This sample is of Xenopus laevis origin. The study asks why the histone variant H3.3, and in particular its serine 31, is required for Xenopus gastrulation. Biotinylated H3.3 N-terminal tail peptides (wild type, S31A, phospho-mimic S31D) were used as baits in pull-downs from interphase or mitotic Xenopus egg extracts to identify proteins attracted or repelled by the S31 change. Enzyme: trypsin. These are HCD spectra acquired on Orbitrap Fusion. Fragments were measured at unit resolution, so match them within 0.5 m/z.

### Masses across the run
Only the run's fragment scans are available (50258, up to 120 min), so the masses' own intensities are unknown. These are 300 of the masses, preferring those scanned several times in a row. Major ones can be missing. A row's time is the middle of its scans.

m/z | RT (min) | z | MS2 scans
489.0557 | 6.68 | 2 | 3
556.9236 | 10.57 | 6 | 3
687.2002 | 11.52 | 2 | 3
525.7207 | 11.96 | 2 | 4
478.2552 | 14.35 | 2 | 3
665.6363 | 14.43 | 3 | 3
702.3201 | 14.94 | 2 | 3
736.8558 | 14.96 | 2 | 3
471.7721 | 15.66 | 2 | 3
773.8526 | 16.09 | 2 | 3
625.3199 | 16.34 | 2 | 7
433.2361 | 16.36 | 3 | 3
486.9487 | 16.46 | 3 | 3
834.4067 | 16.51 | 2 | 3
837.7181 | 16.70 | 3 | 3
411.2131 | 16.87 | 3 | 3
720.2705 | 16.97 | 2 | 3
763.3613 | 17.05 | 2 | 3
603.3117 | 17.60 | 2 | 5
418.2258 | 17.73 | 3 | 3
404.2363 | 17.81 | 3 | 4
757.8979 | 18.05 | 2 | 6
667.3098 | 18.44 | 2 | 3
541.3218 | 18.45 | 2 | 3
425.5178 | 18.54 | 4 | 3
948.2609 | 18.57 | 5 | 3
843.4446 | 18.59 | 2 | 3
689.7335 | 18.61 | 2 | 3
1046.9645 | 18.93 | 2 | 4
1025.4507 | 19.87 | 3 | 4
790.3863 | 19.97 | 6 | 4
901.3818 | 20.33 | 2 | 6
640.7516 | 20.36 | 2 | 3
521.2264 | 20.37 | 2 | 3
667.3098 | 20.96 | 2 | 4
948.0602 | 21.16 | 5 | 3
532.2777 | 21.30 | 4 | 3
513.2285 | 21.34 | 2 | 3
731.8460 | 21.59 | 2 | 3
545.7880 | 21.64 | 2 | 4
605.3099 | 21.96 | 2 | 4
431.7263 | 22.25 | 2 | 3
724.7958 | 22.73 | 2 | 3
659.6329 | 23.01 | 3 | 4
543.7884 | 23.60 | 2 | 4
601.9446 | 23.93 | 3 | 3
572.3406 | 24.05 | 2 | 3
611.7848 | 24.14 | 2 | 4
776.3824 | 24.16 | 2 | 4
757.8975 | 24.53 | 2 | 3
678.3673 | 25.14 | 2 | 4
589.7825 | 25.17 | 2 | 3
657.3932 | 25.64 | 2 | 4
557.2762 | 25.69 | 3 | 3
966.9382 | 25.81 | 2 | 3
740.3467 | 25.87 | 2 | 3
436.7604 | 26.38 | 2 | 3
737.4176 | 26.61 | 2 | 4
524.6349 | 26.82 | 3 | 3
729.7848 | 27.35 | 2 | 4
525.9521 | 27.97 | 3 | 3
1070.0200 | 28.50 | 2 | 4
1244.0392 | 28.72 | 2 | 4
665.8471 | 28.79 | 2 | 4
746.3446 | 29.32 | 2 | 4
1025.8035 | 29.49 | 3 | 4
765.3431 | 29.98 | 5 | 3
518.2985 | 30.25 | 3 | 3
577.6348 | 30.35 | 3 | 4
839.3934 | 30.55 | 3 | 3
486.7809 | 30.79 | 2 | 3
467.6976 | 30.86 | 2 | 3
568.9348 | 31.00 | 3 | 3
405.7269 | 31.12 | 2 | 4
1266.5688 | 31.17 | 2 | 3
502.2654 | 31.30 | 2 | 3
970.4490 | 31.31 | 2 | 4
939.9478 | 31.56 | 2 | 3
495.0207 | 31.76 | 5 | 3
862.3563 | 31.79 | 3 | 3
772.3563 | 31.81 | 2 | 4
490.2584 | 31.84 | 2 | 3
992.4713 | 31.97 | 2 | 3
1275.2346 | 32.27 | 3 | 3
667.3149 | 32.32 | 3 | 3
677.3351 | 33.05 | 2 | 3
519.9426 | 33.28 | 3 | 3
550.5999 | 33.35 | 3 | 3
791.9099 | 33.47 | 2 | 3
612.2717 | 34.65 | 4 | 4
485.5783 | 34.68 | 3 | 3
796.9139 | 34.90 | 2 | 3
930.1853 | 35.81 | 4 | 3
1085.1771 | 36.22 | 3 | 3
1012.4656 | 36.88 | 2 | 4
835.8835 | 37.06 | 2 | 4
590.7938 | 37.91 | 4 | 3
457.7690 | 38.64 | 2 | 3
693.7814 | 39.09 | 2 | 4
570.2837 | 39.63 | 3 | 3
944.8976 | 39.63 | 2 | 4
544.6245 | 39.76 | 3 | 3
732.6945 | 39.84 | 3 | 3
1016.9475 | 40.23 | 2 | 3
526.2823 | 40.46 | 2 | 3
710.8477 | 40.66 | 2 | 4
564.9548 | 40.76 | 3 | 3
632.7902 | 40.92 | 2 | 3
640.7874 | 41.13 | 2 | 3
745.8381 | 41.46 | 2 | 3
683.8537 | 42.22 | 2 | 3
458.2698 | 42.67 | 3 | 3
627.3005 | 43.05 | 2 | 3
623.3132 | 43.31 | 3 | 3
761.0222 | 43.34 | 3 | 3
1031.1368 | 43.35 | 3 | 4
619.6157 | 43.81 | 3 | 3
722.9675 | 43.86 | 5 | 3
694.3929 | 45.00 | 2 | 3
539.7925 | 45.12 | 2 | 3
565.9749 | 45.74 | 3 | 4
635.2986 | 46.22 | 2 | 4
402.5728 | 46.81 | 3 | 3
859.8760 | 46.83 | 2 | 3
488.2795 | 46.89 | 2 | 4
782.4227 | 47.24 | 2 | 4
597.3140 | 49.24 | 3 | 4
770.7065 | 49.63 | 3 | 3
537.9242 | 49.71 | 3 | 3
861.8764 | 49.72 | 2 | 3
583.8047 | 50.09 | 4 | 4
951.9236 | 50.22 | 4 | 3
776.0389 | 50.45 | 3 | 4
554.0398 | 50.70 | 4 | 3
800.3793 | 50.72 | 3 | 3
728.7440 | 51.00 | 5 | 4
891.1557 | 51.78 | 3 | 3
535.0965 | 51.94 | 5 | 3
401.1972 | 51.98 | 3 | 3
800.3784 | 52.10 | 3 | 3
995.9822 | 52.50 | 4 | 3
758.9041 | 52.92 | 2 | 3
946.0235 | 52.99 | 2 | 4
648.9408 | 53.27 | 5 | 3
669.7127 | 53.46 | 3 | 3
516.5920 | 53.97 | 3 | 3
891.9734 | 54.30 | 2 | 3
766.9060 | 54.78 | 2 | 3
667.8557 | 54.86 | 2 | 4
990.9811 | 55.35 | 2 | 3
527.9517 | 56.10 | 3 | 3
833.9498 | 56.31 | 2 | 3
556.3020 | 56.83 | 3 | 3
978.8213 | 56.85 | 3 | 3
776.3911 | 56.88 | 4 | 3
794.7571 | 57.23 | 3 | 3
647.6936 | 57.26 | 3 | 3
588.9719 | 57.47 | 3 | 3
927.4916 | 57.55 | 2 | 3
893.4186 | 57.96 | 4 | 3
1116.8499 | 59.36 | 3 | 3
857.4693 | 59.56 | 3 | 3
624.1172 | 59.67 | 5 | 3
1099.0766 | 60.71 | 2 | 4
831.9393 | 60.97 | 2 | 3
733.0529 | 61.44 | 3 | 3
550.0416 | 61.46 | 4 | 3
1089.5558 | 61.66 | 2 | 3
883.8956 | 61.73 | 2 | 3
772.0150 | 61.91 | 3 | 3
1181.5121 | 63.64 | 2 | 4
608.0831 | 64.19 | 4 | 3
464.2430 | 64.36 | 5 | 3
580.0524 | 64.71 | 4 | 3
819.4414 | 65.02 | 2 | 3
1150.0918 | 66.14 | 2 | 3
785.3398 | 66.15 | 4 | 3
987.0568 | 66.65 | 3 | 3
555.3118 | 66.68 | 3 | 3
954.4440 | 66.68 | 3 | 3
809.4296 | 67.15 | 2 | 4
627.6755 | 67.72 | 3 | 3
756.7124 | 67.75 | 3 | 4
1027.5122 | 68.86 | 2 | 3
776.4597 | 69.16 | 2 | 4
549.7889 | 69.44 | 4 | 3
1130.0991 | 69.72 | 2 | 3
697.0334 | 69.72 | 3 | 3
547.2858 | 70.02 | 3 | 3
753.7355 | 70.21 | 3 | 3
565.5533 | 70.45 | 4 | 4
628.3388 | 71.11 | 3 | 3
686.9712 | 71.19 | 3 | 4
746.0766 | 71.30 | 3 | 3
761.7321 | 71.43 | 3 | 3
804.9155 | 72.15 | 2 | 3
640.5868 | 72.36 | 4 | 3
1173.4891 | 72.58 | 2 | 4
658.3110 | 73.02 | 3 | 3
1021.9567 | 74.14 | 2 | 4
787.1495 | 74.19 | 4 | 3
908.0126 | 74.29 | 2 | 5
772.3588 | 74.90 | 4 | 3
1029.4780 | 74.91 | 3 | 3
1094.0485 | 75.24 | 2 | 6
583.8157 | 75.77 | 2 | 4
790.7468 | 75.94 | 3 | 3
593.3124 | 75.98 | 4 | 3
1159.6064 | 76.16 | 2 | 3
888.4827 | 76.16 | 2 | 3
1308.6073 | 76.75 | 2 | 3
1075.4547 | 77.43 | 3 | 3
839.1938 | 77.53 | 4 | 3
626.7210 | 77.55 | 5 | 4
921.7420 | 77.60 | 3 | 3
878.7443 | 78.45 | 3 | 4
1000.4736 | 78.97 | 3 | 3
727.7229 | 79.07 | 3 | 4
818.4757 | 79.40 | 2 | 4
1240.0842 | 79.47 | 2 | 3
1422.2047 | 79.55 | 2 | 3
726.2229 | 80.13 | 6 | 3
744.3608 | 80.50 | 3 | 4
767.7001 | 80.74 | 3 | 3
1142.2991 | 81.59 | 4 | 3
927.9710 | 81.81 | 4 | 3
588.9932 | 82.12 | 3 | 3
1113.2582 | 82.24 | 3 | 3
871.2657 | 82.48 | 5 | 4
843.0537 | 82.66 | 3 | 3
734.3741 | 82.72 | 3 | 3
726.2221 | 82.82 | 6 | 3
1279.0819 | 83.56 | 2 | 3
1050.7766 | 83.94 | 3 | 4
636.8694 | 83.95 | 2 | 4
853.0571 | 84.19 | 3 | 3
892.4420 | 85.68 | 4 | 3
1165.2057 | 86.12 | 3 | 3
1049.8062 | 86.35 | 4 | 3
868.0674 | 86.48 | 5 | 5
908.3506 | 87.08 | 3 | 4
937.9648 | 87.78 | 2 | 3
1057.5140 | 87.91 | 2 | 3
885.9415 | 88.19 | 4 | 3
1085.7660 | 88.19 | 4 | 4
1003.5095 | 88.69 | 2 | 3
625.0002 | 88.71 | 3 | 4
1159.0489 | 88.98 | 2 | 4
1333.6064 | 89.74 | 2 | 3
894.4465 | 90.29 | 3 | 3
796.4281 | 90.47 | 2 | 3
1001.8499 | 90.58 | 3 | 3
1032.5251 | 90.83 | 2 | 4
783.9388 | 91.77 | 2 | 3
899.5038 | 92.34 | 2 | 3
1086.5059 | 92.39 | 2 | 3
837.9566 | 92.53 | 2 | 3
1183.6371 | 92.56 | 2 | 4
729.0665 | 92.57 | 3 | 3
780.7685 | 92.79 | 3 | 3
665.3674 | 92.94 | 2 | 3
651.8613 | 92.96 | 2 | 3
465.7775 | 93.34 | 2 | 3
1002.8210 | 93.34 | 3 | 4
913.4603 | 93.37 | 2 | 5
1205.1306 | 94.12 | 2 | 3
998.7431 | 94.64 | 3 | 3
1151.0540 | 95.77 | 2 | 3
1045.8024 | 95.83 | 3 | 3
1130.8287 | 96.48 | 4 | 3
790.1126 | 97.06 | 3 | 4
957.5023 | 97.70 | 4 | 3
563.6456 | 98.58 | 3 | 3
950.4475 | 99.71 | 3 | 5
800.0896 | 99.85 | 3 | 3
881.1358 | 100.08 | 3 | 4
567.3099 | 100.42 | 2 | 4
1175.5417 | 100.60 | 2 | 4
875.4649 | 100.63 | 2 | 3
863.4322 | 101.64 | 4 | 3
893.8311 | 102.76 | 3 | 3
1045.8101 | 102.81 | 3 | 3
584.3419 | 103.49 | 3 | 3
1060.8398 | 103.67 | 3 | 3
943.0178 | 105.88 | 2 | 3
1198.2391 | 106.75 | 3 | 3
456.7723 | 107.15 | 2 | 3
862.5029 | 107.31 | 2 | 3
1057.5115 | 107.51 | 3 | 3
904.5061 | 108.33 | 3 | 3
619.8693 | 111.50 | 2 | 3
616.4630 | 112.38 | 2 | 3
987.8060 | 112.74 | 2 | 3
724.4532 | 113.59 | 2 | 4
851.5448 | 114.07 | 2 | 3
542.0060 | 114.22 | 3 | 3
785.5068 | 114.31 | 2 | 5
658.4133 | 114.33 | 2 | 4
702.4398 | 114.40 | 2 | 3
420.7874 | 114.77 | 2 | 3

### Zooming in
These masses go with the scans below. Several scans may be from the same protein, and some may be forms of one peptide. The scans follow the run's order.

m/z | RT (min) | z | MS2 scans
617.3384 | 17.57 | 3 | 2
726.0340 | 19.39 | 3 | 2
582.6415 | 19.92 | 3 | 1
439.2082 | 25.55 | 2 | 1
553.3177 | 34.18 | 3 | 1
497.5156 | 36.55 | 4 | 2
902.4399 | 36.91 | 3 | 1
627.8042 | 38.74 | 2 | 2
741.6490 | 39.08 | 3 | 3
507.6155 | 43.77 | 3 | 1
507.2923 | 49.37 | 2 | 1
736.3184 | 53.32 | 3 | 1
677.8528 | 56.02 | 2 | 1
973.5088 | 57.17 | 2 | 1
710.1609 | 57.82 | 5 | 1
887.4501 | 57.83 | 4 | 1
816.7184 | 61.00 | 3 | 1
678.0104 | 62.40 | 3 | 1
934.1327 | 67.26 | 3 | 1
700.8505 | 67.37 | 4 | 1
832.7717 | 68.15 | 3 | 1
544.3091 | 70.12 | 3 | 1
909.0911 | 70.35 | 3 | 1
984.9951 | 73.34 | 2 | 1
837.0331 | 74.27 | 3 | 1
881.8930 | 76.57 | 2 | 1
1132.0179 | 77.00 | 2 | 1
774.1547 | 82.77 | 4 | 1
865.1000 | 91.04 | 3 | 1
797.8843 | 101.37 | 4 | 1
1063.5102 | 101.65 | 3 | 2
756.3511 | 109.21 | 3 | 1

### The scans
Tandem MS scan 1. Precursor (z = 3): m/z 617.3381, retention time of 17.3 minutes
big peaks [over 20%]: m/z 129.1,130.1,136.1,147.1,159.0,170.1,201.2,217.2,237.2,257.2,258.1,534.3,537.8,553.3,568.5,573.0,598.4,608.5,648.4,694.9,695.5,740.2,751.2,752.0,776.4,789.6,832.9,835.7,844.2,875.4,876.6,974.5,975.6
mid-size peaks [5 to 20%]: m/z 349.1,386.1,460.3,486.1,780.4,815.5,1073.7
Ions assigned: 147.1 is y(1) +K | 648.4 is y(5) | 776.4 is y(6) +K | 875.4 is y(7) +V | 974.5 is y(8) +V | 1073.7 is y(9) +V | 694.9 is y(12)^2 +SEV | 751.2 is y(13)^2 +I | 815.5 is y(14)^2 +Q | 844.2 is y(15)^2 +G | 349.1 is b(3) +YGQ | 876.6 is b(8) | 129.1 is y(1)-18 | 537.8 is b(10)^2 or y(9)^2 | 136.1 is imm. Y
Match: YGQISEVVVVKDRETK
Conf.: secure, 99%

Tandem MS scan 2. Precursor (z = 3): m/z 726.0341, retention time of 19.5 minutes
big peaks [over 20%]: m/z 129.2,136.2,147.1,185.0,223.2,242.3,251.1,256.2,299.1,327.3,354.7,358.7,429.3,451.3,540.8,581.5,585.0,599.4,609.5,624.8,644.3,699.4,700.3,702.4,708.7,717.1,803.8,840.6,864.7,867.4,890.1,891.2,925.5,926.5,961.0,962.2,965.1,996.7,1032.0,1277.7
Ions assigned: 147.1 is y(1) +K | 840.6 is y(16)^2 | 890.1 is y(17)^2 +V | 925.5 is y(18)^2 +A | 961.0 is y(19)^2 +A | 996.7 is y(20)^2 +A | 1032.0 is y(21)^2 +A | 185.0 is b(2) +(ac)-AA | 256.2 is b(3) +A | 327.3 is b(4) +A | 129.2 is y(1)-18 | 136.2 is imm. Y
Match: (ac)-AAAAAVGGRPTYYGNEGGRAPK
Conf.: probable, 90%

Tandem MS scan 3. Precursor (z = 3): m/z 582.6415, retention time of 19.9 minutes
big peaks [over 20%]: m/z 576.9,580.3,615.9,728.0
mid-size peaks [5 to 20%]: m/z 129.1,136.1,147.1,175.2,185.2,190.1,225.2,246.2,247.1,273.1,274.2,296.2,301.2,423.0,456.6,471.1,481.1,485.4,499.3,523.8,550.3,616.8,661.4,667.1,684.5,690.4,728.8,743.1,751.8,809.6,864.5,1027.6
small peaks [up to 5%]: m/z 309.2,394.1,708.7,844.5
Ions assigned: 175.2 is y(1) +R | 296.2 is y(4)^2 +RYP | 523.8 is y(9)^2 | 580.3 is y(10)^2 +L | 615.9 is y(11)^2 +A | 684.5 is y(12)^2 +H | 456.6 is y(12)^3 | 728.0 is y(13)^2 +S | 809.6 is y(14)^2 +Y | 499.3 is b(4)-17 | 576.9 is precursor-18^3 | 136.1 is imm. Y
Match: QYSHALVAGIDRYPR
Conf.: secure, 99%

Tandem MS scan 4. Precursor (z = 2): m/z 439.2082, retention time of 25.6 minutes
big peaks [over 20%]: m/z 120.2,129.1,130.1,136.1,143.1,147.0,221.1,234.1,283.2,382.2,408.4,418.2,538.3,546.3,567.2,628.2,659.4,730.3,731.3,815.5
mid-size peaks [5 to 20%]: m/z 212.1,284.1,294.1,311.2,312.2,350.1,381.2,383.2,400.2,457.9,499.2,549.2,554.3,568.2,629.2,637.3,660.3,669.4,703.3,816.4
Ions assigned: 147.0 is y(1) +K | 234.1 is y(2) +S | 381.2 is y(3) +F | 567.2 is y(5) +EG | 730.3 is y(6) +Y | 311.2 is b(2) +FY | 731.3 is b(6) | 129.1 is y(1)-18 | 294.1 is b(2)-17 | 283.2 is a(2) | 136.1 is imm. Y
Match: FYEGFSK
Conf.: favoured, 80%

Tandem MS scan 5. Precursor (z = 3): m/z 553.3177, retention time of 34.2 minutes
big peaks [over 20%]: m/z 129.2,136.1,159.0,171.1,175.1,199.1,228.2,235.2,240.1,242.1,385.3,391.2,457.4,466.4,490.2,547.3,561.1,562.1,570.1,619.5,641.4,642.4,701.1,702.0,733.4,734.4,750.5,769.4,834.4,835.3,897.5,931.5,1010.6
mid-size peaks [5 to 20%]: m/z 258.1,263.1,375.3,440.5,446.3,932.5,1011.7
Ions assigned: 175.1 is y(1) +R | 641.4 is y(6) | 769.4 is y(7) +K | 385.3 is y(7)^2 | 897.5 is y(8) +Q | 1010.6 is y(9) +L | 570.1 is y(10)^2 +Q | 619.5 is y(11)^2 +V | 701.1 is y(12)^2 +Y | 750.5 is y(13)^2 +V | 159.0 is b(2) +AS | 258.1 is b(3) +V | 240.1 is b(3)-18 | 547.3 is precursor-18^3 | 136.1 is imm. Y | 642.4 is y(6) M+1 | 1011.7 is y(9) M+1
Match: ASVYVQLQKPNAAIR
Conf.: secure, 99%

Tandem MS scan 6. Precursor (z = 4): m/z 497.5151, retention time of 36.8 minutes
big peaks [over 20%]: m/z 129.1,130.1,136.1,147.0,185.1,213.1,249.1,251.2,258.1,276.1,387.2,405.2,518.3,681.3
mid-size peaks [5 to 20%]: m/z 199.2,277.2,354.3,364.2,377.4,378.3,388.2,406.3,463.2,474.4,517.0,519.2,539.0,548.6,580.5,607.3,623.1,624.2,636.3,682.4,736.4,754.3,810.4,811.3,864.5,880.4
Ions assigned: 147.0 is y(1) +K | 276.1 is y(2) +E | 405.2 is y(3) +E | 518.3 is y(4) +L | 681.3 is y(5) +Y | 810.4 is y(6) +E | 213.1 is b(2) +VI | 463.2 is b(4) +LH | 539.0 is b(9)^2 | 129.1 is y(1)-18 | 258.1 is y(2)-18 | 580.5 is b(10)-18^2 | 185.1 is a(2) | 136.1 is imm. Y | 519.2 is y(4) M+1 | 682.4 is y(5) M+1 | 811.3 is y(6) M+1
Match: VILHLKEDQTEYLEEK
Conf.: secure, 99%

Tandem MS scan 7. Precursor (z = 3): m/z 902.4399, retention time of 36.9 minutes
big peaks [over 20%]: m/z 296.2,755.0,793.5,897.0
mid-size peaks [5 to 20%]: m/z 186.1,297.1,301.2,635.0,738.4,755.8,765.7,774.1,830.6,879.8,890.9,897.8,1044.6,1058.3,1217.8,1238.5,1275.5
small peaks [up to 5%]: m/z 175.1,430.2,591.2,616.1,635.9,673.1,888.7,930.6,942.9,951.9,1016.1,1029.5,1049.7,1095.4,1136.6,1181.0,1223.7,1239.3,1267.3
Against scan 3, this peptide measures about 959.40 Da heavier. Shared peaks include that scan's y(1), y(4)^2 and y(11)^2.
Ions assigned: 175.1 is y(1) +R | 591.2 is y(4) +RYP | 296.2 is y(4)^2 | 616.1 is y(11)^2 | 635.0 is y(16)^3 | 755.0 is y(20)^3 | 793.5 is y(21)^3 +D | 738.4 is b(13)^2 | 774.1 is b(14)^2 +A | 830.6 is b(15)^2 +L | 879.8 is b(16)^2 +V | 1058.3 is b(20)^2 | 1217.8 is b(22)^2 +RY | 1029.5 is y(9)-17 | 186.1 is a(2) | 301.2 is a(3)
Match: NVDDGTSDRQYSHALVAGIDRYPR
Conf.: probable, 90%

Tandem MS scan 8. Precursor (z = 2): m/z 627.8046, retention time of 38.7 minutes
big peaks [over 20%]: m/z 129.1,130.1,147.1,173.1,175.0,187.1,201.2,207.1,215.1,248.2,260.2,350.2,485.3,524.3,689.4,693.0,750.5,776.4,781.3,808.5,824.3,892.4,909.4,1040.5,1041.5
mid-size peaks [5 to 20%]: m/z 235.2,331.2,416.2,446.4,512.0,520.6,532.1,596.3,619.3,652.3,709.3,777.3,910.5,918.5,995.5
Ions assigned: 147.1 is y(1) +K | 248.2 is y(2) +T | 524.3 is y(4) +YL | 652.3 is y(5) +Q | 781.3 is y(6) +E | 909.4 is y(7) +Q | 1040.5 is y(8) +M | 520.6 is y(8)^2 | 215.1 is b(2) +DV | 129.1 is y(1)-18 | 892.4 is y(7)-17 | 446.4 is y(7)-18^2 | 187.1 is a(2) | 910.5 is y(7) M+1 | 1041.5 is y(8) M+1
Match: DVMQEQYLTK
Conf.: secure, 99%

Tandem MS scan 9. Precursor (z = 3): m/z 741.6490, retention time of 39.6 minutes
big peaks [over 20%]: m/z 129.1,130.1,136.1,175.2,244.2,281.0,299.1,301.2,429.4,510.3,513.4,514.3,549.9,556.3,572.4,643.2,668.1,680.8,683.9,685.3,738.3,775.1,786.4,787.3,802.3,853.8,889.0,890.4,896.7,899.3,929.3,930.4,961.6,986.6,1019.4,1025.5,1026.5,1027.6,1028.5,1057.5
Ions assigned: 175.2 is y(1) +R | 556.3 is y(4) +YMS | 685.3 is y(5) +E | 786.4 is y(6) +T | 899.3 is y(7) +L | 986.6 is y(8) +S | 1057.5 is y(9) +A | 301.2 is b(2) +YH | 890.4 is b(8) | 1019.4 is b(9) +E | 510.3 is b(9)^2 | 136.1 is imm. Y | 787.3 is y(6) M+1
Match: YHTSQTGDEM(ox)ASLTEYMSR
Conf.: secure, 99%

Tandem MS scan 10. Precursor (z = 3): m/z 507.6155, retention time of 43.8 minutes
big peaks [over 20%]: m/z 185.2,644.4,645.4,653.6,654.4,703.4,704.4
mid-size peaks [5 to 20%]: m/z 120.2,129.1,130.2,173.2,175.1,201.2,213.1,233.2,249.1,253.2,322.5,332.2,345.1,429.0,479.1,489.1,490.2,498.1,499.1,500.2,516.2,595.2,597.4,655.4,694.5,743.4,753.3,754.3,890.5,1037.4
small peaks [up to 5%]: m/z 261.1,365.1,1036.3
Ions assigned: 332.2 is y(3) +GKK | 644.4 is y(6) +PNT | 322.5 is y(6)^2 | 743.4 is y(7) +V | 890.5 is y(8) +F | 365.1 is y(10)^3 +TT | 201.2 is b(2) +LS | 429.0 is b(4) +LD | 129.1 is y(1)-18 | 173.2 is a(2) | 120.2 is imm. F | 645.4 is y(6) M+1
Match: LSLDTTFVPNTGKK
Conf.: secure, 99%

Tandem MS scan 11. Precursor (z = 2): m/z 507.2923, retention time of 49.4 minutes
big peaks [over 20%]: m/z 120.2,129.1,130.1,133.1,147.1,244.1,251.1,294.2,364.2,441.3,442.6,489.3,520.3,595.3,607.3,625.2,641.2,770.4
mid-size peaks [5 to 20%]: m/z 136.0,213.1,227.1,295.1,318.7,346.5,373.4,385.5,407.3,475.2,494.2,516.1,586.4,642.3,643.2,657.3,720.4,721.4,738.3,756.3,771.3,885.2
Ions assigned: 147.1 is y(1) +K | 294.2 is y(2) +F | 407.3 is y(3) +L | 520.3 is y(4) +L | 657.3 is y(5) +H | 770.4 is y(6) +L | 244.1 is b(2) +DQ | 494.2 is b(4) +LH | 607.3 is b(5) +L | 720.4 is b(6) +L | 129.1 is y(1)-18 | 227.1 is b(2)-17 | 120.2 is imm. F | 771.3 is y(6) M+1
Match: DQLHLLFK
Conf.: secure, 99%

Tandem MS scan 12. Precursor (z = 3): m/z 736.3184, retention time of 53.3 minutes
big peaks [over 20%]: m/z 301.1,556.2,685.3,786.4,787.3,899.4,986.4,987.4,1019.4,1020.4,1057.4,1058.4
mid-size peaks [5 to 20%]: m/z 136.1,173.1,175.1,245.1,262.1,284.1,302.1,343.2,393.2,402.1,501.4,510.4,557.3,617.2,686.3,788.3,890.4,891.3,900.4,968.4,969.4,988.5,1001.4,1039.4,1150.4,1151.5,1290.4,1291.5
Against scan 9, the neutral mass is about 15.99 Da lighter. Recurring here: scan 9's b(9)^2, y(1), y(4), y(5), y(6), y(7), y(8) and y(9).
Ions assigned: 175.1 is y(1) +R | 262.1 is y(2) +S | 393.2 is y(3) +M | 556.2 is y(4) +Y | 685.3 is y(5) +E | 343.2 is y(5)^2 | 786.4 is y(6) +T | 899.4 is y(7) +L | 986.4 is y(8) +S | 1057.4 is y(9) +A | 301.1 is b(2) +YH | 402.1 is b(3) +T | 617.2 is b(5) +SQ | 890.4 is b(8) +TGD | 1019.4 is b(9) +E | 510.4 is b(9)^2 | 1150.4 is b(10) +M | 968.4 is y(8)-18 | 969.4 is y(8)-17 | 1039.4 is y(9)-18 | 1001.4 is b(9)-18 | 501.4 is b(9)-18^2 | 1290.4 is b(12)-18 | 245.1 is y(2)-17 or b(4)^2 | 136.1 is imm. Y | 557.3 is y(4) M+1 | 686.3 is y(5) M+1 | 787.3 is y(6) M+1 | 891.3 is b(8) M+1 | 900.4 is y(7) M+1 | 987.4 is y(8) M+1 | 1020.4 is b(9) M+1 | 1058.4 is y(9) M+1 | 1291.5 is b(12)-18 M+1
Match: YHTSQTGDEMASLTEYMSR
Conf.: secure, 99%

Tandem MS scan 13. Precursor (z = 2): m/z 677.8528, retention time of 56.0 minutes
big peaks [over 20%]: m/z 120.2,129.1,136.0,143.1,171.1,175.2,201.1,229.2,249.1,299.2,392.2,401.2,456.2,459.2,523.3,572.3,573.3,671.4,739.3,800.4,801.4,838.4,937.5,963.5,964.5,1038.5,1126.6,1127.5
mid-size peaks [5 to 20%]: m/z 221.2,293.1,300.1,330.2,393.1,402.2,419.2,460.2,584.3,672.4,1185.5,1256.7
Ions assigned: 175.2 is y(1) +R | 402.2 is y(3) +VQ | 459.2 is y(4) +G | 572.3 is y(5) +L | 671.4 is y(6) +V | 800.4 is y(7) +E | 963.5 is y(8) +Y | 1126.6 is y(9) +Y | 229.2 is b(2) +VE | 392.2 is b(3) +Y | 201.1 is a(2) | 136.0 is imm. Y | 460.2 is y(4) M+1 | 573.3 is y(5) M+1 | 672.4 is y(6) M+1 | 801.4 is y(7) M+1 | 964.5 is y(8) M+1
Match: VEYYEVLGVQR
Conf.: secure, 99%

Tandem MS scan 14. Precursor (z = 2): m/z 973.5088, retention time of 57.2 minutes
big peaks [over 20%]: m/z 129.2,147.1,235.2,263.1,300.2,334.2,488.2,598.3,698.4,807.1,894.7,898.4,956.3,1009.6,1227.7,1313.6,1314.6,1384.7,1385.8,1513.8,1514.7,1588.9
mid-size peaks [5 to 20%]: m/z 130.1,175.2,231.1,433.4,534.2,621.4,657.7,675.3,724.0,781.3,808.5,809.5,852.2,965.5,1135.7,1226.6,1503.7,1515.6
Ions assigned: 147.1 is y(1) +K | 809.5 is y(7) | 1226.6 is y(11) | 1313.6 is y(12) +S | 1384.7 is y(13) +A | 1513.8 is y(14) +E | 807.1 is y(15)^2 +V | 263.1 is b(2) +VY | 334.2 is b(3) +A | 433.4 is b(4) +V | 129.2 is y(1)-18 | 235.2 is a(2) | 534.2 is a(5) | 1385.8 is y(13) M+1
Match: VYAVEASSMAQHAELLVK
Conf.: secure, 99%

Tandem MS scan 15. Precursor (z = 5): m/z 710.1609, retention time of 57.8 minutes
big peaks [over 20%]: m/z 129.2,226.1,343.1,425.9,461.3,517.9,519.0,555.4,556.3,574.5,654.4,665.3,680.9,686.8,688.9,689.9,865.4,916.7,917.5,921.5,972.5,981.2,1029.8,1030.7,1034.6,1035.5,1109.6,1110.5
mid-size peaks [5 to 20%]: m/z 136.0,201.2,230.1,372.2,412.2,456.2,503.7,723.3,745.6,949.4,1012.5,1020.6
Ions assigned: 372.2 is y(3) +PQK | 665.3 is y(5) +HR | 865.4 is y(7) +AE | 1012.5 is y(8) +F | 1109.6 is y(9) +P | 555.4 is y(9)^2 | 981.2 is y(16)^2 | 1029.8 is y(17)^2 +P | 686.8 is y(17)^3 | 226.1 is b(2) +KP | 654.4 is b(6) | 425.9 is b(8)^2 +PV | 921.5 is b(9) +A | 461.3 is b(9)^2 | 1034.6 is b(10) +L | 517.9 is b(10)^2 | 574.5 is b(11)^2 +L | 688.9 is b(13)^2 +ND | 745.6 is b(14)^2 +I | 1020.6 is y(17)-18^2 | 723.3 is a(7) | 136.0 is imm. Y | 1035.5 is b(10) M+1 | 1110.5 is y(9) M+1
Match: KPGYHAPVALLNDIPQSTEQYDPFAEHRPQK
Conf.: secure, 99%

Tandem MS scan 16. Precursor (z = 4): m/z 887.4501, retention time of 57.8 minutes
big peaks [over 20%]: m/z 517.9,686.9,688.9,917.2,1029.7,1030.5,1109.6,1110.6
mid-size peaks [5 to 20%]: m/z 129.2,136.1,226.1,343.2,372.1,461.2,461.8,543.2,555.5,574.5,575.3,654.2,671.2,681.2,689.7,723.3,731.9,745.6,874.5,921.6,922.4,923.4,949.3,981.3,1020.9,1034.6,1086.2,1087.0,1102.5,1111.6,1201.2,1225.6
The same neutral mass as scan 15, at another charge and at about the same time. Recurring here: that scan's b(13)^2, b(14)^2, y(3), y(9), y(9)^2, y(16)^2, y(17)^2 and y(17)^3.
Ions assigned: 372.1 is y(3) +PQK | 1109.6 is y(9) | 555.5 is y(9)^2 | 917.2 is y(15)^2 | 981.3 is y(16)^2 +Q | 1029.7 is y(17)^2 +P | 686.9 is y(17)^3 | 1086.2 is y(18)^2 +I | 226.1 is b(2) +KP | 654.2 is b(6) | 921.6 is b(9) +PVA | 461.2 is b(9)^2 | 1034.6 is b(10) +L | 517.9 is b(10)^2 | 574.5 is b(11)^2 +L | 688.9 is b(13)^2 +ND | 745.6 is b(14)^2 +I | 129.2 is y(1)-18 | 723.3 is a(7) | 136.1 is imm. Y | 1110.6 is y(9) M+1
Match: KPGYHAPVALLNDIPQSTEQYDPFAEHRPQK
Conf.: probable, 90%

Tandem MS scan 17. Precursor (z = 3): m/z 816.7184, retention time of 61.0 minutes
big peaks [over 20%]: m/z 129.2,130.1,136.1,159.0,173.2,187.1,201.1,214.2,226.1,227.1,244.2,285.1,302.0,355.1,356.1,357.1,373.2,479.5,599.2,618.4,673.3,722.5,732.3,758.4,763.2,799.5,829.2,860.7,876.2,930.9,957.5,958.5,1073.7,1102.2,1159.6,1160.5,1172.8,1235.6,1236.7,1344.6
Ions assigned: 732.3 is y(7) | 957.5 is y(9) +PQ | 479.5 is y(9)^2 | 1159.6 is y(11) +SD | 1344.6 is y(13) +NA | 673.3 is y(13)^2 | 722.5 is y(14)^2 +V | 860.7 is y(16)^2 +FE | 302.0 is b(2) +WD | 373.2 is b(3) +A | 130.1 is y(1)-17 | 599.2 is b(5)-17 | 187.1 is y(2)-17 or b(3)^2 | 159.0 is imm. W | 1160.5 is y(11) M+1
Match: WDAENLFEVNASDPQAQNSKGK
Conf.: probable, 90%

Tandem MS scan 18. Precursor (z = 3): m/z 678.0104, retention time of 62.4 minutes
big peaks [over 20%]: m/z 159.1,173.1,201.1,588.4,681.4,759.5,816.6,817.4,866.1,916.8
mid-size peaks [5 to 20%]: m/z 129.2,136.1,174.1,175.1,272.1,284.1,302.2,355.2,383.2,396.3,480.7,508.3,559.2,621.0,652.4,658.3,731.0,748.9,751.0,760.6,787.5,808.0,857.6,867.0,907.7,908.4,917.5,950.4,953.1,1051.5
Ions assigned: 175.1 is y(1) +R | 396.3 is y(6)^2 | 588.4 is y(10)^2 | 681.4 is y(12)^2 +AD | 731.0 is y(13)^2 +V | 759.5 is y(14)^2 +G | 816.6 is y(15)^2 +N | 866.1 is y(16)^2 +V | 916.8 is y(17)^2 +T | 201.1 is b(2) +SL | 302.2 is b(3) +T | 284.1 is b(3)-18 | 383.2 is b(4)-18 | 173.1 is a(2)
Match: SLTVNGVADEAALVEECRR
Conf.: secure, 99%

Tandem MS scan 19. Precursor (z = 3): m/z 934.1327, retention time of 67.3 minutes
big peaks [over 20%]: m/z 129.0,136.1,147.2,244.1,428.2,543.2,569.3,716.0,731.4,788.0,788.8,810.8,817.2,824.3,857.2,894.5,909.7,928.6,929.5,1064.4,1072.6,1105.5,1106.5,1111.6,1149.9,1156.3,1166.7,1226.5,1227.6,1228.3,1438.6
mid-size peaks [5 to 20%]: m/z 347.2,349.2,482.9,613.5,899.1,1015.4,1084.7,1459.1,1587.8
Ions assigned: 347.2 is y(3) +TAR | 543.2 is y(5) +PV | 731.4 is y(7) +GM | 1105.5 is y(10) +DMQ | 788.0 is y(14)^2 | 569.3 is b(5) | 349.2 is b(6)^2 +Q | 1111.6 is b(10) | 1226.5 is b(11) +D | 1438.6 is b(13) +PD | 1064.4 is b(19)^2 | 1227.6 is b(22)^2 +MPV | 428.2 is y(4)-18 | 129.0 is a(1) | 1106.5 is y(10) M+1
Match: RELAVQLGMLDPDEKDMQGMPVTAR
Conf.: probable, 90%

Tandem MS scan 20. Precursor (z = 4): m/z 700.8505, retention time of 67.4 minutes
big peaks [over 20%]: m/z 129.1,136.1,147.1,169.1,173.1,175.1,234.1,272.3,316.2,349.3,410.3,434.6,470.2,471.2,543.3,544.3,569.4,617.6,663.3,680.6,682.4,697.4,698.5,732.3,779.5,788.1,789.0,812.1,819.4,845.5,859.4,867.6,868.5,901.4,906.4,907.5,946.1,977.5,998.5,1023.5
Same neutral mass as scan 19, in a different charge state and at about the same time. Shared peaks include scan 19's b(5), b(6)^2, y(5) and y(14)^2.
Ions assigned: 175.1 is y(1) +R | 543.3 is y(5) | 272.3 is y(5)^2 | 859.4 is y(8) +QGM | 788.1 is y(14)^2 | 845.5 is y(15)^2 +D | 470.2 is b(4) | 569.4 is b(5) +V | 697.4 is b(6) +Q | 349.3 is b(6)^2 | 867.6 is b(8) +LG | 998.5 is b(9) +M | 906.4 is b(16)^2 | 129.1 is a(1) | 544.3 is y(5) M+1 | 698.5 is b(6) M+1 | 868.5 is b(8) M+1
Match: RELAVQLGMLDPDEKDMQGMPVTAR
Conf.: secure, 99%

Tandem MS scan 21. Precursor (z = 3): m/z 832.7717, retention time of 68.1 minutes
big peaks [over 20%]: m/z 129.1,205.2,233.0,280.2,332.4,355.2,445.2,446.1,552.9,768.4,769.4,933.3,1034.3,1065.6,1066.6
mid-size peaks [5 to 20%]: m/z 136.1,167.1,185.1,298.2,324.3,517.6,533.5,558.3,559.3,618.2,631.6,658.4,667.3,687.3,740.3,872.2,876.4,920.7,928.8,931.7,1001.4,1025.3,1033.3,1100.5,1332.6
Ions assigned: 445.2 is y(5) | 558.3 is y(6) +I | 768.4 is y(8) +PL | 1065.6 is y(11) +PSI | 533.5 is y(11)^2 | 618.2 is y(13)^2 +AV | 233.0 is b(2) +TM | 1033.3 is b(9) | 517.6 is b(9)^2 | 631.6 is b(11)^2 +VE | 1332.6 is b(12) +A | 129.1 is y(1)-18 | 205.2 is a(2) | 446.1 is y(5) M+1 | 769.4 is y(8) M+1
Match: TMVSQQDKDVEAVPSIPLIPGSGK
Conf.: probable, 90%

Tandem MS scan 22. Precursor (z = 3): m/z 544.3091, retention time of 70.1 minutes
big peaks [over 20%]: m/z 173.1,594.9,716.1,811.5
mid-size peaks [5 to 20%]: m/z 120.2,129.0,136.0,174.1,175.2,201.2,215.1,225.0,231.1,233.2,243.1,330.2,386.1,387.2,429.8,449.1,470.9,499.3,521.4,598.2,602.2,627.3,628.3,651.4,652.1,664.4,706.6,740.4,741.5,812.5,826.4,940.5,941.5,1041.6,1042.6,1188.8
Ions assigned: 175.2 is y(1) +R | 386.1 is y(3) +NP | 499.3 is y(4) +L | 627.3 is y(5) +K | 740.4 is y(6) +I | 811.5 is y(7) +A | 940.5 is y(8) +E | 470.9 is y(8)^2 | 1041.6 is y(9) +T | 521.4 is y(9)^2 | 1188.8 is y(10) +F | 594.9 is y(10)^2 | 651.4 is y(11)^2 +L | 716.1 is y(12)^2 +E | 201.2 is b(2) +SI | 330.2 is b(3) +E | 173.1 is a(2) | 120.2 is imm. F | 628.3 is y(5) M+1 | 812.5 is y(7) M+1 | 1042.6 is y(9) M+1
Match: SIELFTEAIKLNPR
Conf.: secure, 99%

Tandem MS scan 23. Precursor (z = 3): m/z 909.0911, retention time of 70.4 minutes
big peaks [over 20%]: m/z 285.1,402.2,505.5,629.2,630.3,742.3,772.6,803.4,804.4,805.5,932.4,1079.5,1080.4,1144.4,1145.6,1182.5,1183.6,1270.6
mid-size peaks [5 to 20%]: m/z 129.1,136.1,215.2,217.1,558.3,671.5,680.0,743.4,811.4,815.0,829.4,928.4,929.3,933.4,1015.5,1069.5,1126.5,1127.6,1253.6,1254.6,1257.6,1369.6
Ions assigned: 803.4 is y(7) | 402.2 is y(7)^2 | 932.4 is y(8) +E | 1079.5 is y(9) +F | 1182.5 is y(10) +C | 1253.6 is y(11) +A | 629.2 is b(5) | 742.3 is b(6) +L | 829.4 is b(7) +S | 928.4 is b(8) +V | 1015.5 is b(9) +S | 1144.4 is b(10) +E | 1257.6 is b(11) +I | 680.0 is b(12)^2 +T | 772.6 is b(14)^2 +NA | 129.1 is y(1)-18 | 217.1 is b(2)-18 | 811.4 is b(7)-18 | 1126.5 is b(10)-18 | 815.0 is b(15)-18^2 | 136.1 is imm. Y | 743.4 is b(6) M+1 | 804.4 is y(7) M+1 | 933.4 is y(8) M+1 | 1080.4 is y(9) M+1 | 1145.6 is b(10) M+1 | 1183.6 is y(10) M+1 | 1254.6 is y(11) M+1
Match: AYHEQLSVSEITNACFEPSNQMVK
Conf.: secure, 99%

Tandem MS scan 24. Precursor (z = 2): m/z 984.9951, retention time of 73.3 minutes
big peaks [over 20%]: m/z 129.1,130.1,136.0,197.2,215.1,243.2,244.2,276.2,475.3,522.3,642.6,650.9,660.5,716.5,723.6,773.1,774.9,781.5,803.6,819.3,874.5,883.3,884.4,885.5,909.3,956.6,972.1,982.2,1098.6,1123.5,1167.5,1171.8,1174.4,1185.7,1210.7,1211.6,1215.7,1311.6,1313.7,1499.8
Ions assigned: 276.2 is y(2) +EK | 475.3 is y(4) +AQ | 909.3 is y(8) | 1123.5 is y(10) +TI | 1210.7 is y(11) +S | 1311.6 is y(12) +T | 1499.8 is y(14) +ST | 243.2 is b(2) +EL | 129.1 is y(1)-18 | 215.1 is a(2) | 1211.6 is y(11) M+1
Match: ELLNSTTSTIESFAAQEK
Conf.: probable, 90%

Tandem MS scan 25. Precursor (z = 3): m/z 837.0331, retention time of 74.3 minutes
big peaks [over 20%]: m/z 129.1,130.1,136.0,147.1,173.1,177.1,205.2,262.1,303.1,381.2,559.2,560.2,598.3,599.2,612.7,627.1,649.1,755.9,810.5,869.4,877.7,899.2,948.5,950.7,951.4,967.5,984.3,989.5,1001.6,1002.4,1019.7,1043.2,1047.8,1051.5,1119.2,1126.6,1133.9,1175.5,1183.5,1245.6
Ions assigned: 147.1 is y(1) +K | 869.4 is y(8) | 984.3 is y(9) +D | 1183.5 is y(11) +AK | 755.9 is y(14)^2 +PDD | 877.7 is y(16)^2 +EN | 951.4 is y(17)^2 +F | 1001.6 is y(18)^2 +T | 205.2 is b(2) +GF | 262.1 is b(3) +G | 129.1 is y(1)-18 | 177.1 is a(2)
Match: GFGFVTFENPDDAKDAMM(ox)AMNGK
Conf.: uncertain, 40%
Close rivals: GFGFVTFENPDDAKDAMMAM(ox)NGK - outside chance, 35%; GFGFVTFENPDDAKDAM(ox)MAMNGK - outside chance, 15%

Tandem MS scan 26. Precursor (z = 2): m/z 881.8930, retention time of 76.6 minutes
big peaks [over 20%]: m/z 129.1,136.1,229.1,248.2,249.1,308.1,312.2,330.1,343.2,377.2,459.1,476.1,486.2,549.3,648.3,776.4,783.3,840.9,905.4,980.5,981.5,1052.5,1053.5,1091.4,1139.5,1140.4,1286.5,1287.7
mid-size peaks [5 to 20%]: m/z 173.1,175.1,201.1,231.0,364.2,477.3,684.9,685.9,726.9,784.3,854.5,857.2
Ions assigned: 175.1 is y(1) +R | 377.2 is y(3) +AM | 549.3 is y(5) +GD | 648.3 is y(6) +V | 776.4 is y(7) +Q | 905.4 is y(8) +E | 1052.5 is y(9) +F | 1139.5 is y(10) +S | 1286.5 is y(11) +F | 229.1 is b(2) +ID | 330.1 is b(3) +T | 312.2 is b(3)-18 | 459.1 is b(4)-18 | 201.1 is a(2) | 1053.5 is y(9) M+1 | 1140.4 is y(10) M+1
Match: IDTM(ox)FSFEQVGDAMR
Conf.: secure, 99%

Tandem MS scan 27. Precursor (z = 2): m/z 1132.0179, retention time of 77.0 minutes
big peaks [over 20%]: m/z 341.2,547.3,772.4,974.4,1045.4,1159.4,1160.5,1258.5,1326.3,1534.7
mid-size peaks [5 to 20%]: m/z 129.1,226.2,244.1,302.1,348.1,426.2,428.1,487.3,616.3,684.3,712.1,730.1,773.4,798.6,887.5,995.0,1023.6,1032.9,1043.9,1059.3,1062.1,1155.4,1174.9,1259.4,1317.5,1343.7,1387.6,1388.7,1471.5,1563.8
Compared with scan 17, the neutral mass is about 185.11 Da lighter. The peaks in common include scan 17's b(2). Shifted by that mass: scan 17's y(7) to 547.3 (y(5) here), y(9) to 772.4 (y(7) here), y(11) to 974.4 (y(9) here), y(13) to 1159.4 (y(11) here).
Ions assigned: 348.1 is y(3) +NSK | 547.3 is y(5) +AQ | 772.4 is y(7) +PQ | 887.5 is y(8) +D | 974.4 is y(9) +S | 1045.4 is y(10) +A | 1159.4 is y(11) +N | 1258.5 is y(12) +V | 1387.6 is y(13) +E | 1534.7 is y(14) +F | 302.1 is b(2) +WD | 616.3 is b(5) +AEN | 129.1 is y(1)-18 | 712.1 is b(6)-17 | 773.4 is y(7) M+1 | 1160.5 is y(11) M+1 | 1259.4 is y(12) M+1
Match: WDAENLFEVNASDPQAQNSK
Conf.: secure, 99%

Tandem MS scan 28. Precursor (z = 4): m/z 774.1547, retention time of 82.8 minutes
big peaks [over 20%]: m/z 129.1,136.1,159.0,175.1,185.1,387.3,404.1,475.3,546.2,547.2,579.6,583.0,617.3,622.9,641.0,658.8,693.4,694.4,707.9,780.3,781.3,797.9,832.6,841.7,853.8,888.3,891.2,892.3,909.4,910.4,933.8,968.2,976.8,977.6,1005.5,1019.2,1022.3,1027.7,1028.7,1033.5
Ions assigned: 404.1 is y(3) +QEK | 475.3 is y(4) +A | 546.2 is y(5) +A | 780.3 is y(7) +SF | 909.4 is y(8) +E | 1022.3 is y(9) +I | 797.9 is b(13)^2 | 841.7 is b(14)^2 +S | 129.1 is y(1)-18 | 1005.5 is y(9)-17 | 832.6 is b(14)-18^2 | 1027.7 is b(18)-18^2 | 185.1 is a(2) | 693.4 is y(6) or b(6)-18 | 547.2 is y(5) M+1 | 910.4 is y(8) M+1
Match: LVEQLKEERELLNSTTSTIESFAAQEK
Conf.: probable, 90%

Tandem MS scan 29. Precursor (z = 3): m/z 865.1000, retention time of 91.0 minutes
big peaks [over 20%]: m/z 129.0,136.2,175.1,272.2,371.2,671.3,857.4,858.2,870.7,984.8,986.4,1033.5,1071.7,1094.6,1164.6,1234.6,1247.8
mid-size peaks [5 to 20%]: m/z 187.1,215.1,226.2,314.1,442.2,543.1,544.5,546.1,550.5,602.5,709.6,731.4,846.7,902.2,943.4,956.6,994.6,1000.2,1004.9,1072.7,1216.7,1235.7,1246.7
Ions assigned: 175.1 is y(1) +R | 272.2 is y(2) +P | 371.2 is y(3) +V | 442.2 is y(4) +A | 956.6 is y(9) | 1234.6 is y(11) +YD | 314.1 is b(3) +EIA | 986.4 is b(10) | 550.5 is b(11)^2 +I | 1246.7 is b(12) +F | 1216.7 is y(11)-18 | 215.1 is a(2) | 671.3 is b(7) or y(6) | 857.4 is y(8) or b(9) | 136.2 is imm. Y | 1235.7 is y(11) M+1
Match: EIAVGNSEGEIFIYDVGEQTAVPR
Conf.: secure, 99%

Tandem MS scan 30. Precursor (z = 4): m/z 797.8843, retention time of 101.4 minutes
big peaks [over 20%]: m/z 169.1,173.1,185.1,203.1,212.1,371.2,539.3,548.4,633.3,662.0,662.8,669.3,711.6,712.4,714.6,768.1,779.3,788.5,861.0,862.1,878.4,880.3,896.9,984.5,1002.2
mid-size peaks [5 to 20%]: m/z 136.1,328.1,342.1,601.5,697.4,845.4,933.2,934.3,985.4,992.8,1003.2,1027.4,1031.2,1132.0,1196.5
Ions assigned: 203.1 is y(2) +LA | 371.2 is y(4) +PA | 548.4 is b(9)^2 | 662.0 is b(11)^2 +IN | 711.6 is b(12)^2 +V | 768.1 is b(13)^2 +L | 861.0 is b(15)^2 +AD | 896.9 is b(16)^2 +A | 1002.2 is b(18)^2 +PN | 185.1 is y(2)-18 | 633.3 is y(6) or b(5)
Match: REEAFPHEVINVLADAPNPDDPEDFPALA
Conf.: probable, 90%

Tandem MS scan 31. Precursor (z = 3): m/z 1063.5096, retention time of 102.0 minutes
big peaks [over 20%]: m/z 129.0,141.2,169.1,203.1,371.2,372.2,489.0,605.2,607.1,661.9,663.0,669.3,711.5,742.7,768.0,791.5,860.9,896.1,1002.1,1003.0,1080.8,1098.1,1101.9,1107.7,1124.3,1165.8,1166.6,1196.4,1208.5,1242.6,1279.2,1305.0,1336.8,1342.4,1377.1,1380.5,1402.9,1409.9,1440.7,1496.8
The same neutral mass as scan 30, at another charge. Shared peaks include that scan's b(11)^2, b(12)^2, b(13)^2, b(15)^2, b(18)^2, y(2) and y(4).
Ions assigned: 203.1 is y(2) +LA | 371.2 is y(4) +PA | 1208.5 is b(10) | 661.9 is b(11)^2 +N | 711.5 is b(12)^2 +V | 768.0 is b(13)^2 +L | 860.9 is b(15)^2 +AD | 1002.1 is b(18)^2 +APN | 1165.8 is b(21)^2 +PDD | 1409.9 is b(25)^2 | 129.0 is a(1) | 605.2 is b(10)^2 or a(5)
Match: REEAFPHEVINVLADAPNPDDPEDFPALA
Conf.: probable, 90%

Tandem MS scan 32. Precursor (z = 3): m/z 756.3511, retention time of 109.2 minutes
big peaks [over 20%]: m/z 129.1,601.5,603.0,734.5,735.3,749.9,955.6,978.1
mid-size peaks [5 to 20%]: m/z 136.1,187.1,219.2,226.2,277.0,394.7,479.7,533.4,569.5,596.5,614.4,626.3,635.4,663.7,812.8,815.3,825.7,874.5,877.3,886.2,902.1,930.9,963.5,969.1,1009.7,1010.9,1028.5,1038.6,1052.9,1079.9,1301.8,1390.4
Ions assigned: no assignments
Match: unassigned

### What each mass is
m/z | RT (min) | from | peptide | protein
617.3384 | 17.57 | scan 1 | YGQISEVVVVKDRETK | cirbp-b
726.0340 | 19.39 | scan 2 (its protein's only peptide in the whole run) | (ac)-AAAAAVGGRPTYYGNEGGRAPK | hnrnpl.S (rests on one peptide)
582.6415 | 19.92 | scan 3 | QYSHALVAGIDRYPR | rpl27.L
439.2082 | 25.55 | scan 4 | FYEGFSK (uncertain) | hsp90ab1, if the peptide is right
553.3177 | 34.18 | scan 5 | ASVYVQLQKPNAAIR | st13.L
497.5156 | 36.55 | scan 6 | VILHLKEDQTEYLEEK | hsp90ab1
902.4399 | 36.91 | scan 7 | NVDDGTSDRQYSHALVAGIDRYPR | rpl27.L
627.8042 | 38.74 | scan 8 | DVMQEQYLTK | sf3b1
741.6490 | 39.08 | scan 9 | YHTSQTGDEM(ox)ASLTEYMSR | a variant or close relative of hsp90ab1
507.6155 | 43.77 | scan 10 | LSLDTTFVPNTGKK | vdac3.L
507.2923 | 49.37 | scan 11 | DQLHLLFK | pcyox1.L
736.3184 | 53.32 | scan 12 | YHTSQTGDEMASLTEYMSR | a variant or close relative of hsp90ab1
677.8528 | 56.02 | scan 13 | VEYYEVLGVQR | dnajb6.L
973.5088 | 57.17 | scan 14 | VYAVEASSMAQHAELLVK | carm1
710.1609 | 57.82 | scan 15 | KPGYHAPVALLNDIPQSTEQYDPFAEHRPQK | sf3b1
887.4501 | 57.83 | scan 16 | KPGYHAPVALLNDIPQSTEQYDPFAEHRPQK | sf3b1
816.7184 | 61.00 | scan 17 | WDAENLFEVNASDPQAQNSKGK | lars1.L
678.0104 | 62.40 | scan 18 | SLTVNGVADEAALVEECRR | dnajb6.L
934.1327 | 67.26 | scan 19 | RELAVQLGMLDPDEKDMQGMPVTAR | prdx6.S
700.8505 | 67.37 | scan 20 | RELAVQLGMLDPDEKDMQGMPVTAR | prdx6.S
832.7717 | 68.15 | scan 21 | TMVSQQDKDVEAVPSIPLIPGSGK | abcd3.S
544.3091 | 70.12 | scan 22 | SIELFTEAIKLNPR | st13.L
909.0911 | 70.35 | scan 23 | AYHEQLSVSEITNACFEPSNQMVK | a variant or close relative of tuba
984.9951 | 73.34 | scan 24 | ELLNSTTSTIESFAAQEK | Luc7-like protein 3 (A0A974H332)
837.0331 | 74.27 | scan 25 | GFGFVTFENPDDAKDAMM(ox)AMNGK (site uncertain) | cirbp-b
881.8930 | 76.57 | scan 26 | IDTM(ox)FSFEQVGDAMR | Enoyl reductase (ER) domain-containing protein (A0A974BXQ3)
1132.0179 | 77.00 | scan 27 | WDAENLFEVNASDPQAQNSK | lars1.L
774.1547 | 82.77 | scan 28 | LVEQLKEERELLNSTTSTIESFAAQEK | Luc7-like protein 3 (A0A974H332)
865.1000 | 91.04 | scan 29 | EIAVGNSEGEIFIYDVGEQTAVPR | dync1i2.L
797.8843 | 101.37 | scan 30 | REEAFPHEVINVLADAPNPDDPEDFPALA | habp4.L
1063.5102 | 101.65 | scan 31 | REEAFPHEVINVLADAPNPDDPEDFPALA | habp4.L
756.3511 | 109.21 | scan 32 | unlabelled | -

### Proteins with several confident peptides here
- Scans 1 and 25: 2 peptides of Cold-inducible RNA-binding protein B (cirbp-b, Q9DED4). These scans cover residues 28-43 and 47-69 of its 166 residues.
- Scans 3 and 7: 2 peptides of 60S ribosomal protein L27 (rpl27.L, A0A1L8ETY8). These scans cover residues 28-51 of its 136 residues.
- Scans 5 and 22: 2 peptides of MGC79131 protein (st13.L, Q6AZU4). These scans cover residues 131-144 and 153-167 of its 376 residues.
- Scans 6, 9 and 12: 2 peptides of Heat shock cognate protein HSP 90-beta (hsp90ab1, Q6AZV1) or of its close relatives. Scan 4 may belong here too.
- Scans 8, 15 and 16: 2 peptides of Splicing factor 3B subunit 1 (sf3b1, O57683). These scans cover residues 79-109 and 152-161 of its 1307 residues.
- Scans 13 and 18: 2 peptides of DnaJ homolog subfamily B member 6-A isoform X1 (dnajb6.L, A0A8J1KYC6). These scans cover residues 2-12 and 235-253 of its 347 residues.
- Scans 17 and 27: 2 peptides of Leucine--tRNA ligase, cytoplasmic (lars1.L, Q6AX83). These scans cover residues 24-45 of its 1178 residues.
- Scans 24 and 28: 2 peptides of Luc7-like protein 3 (XELAEV_18044143mg, A0A974H332). These scans cover residues 161-187 of its 432 residues.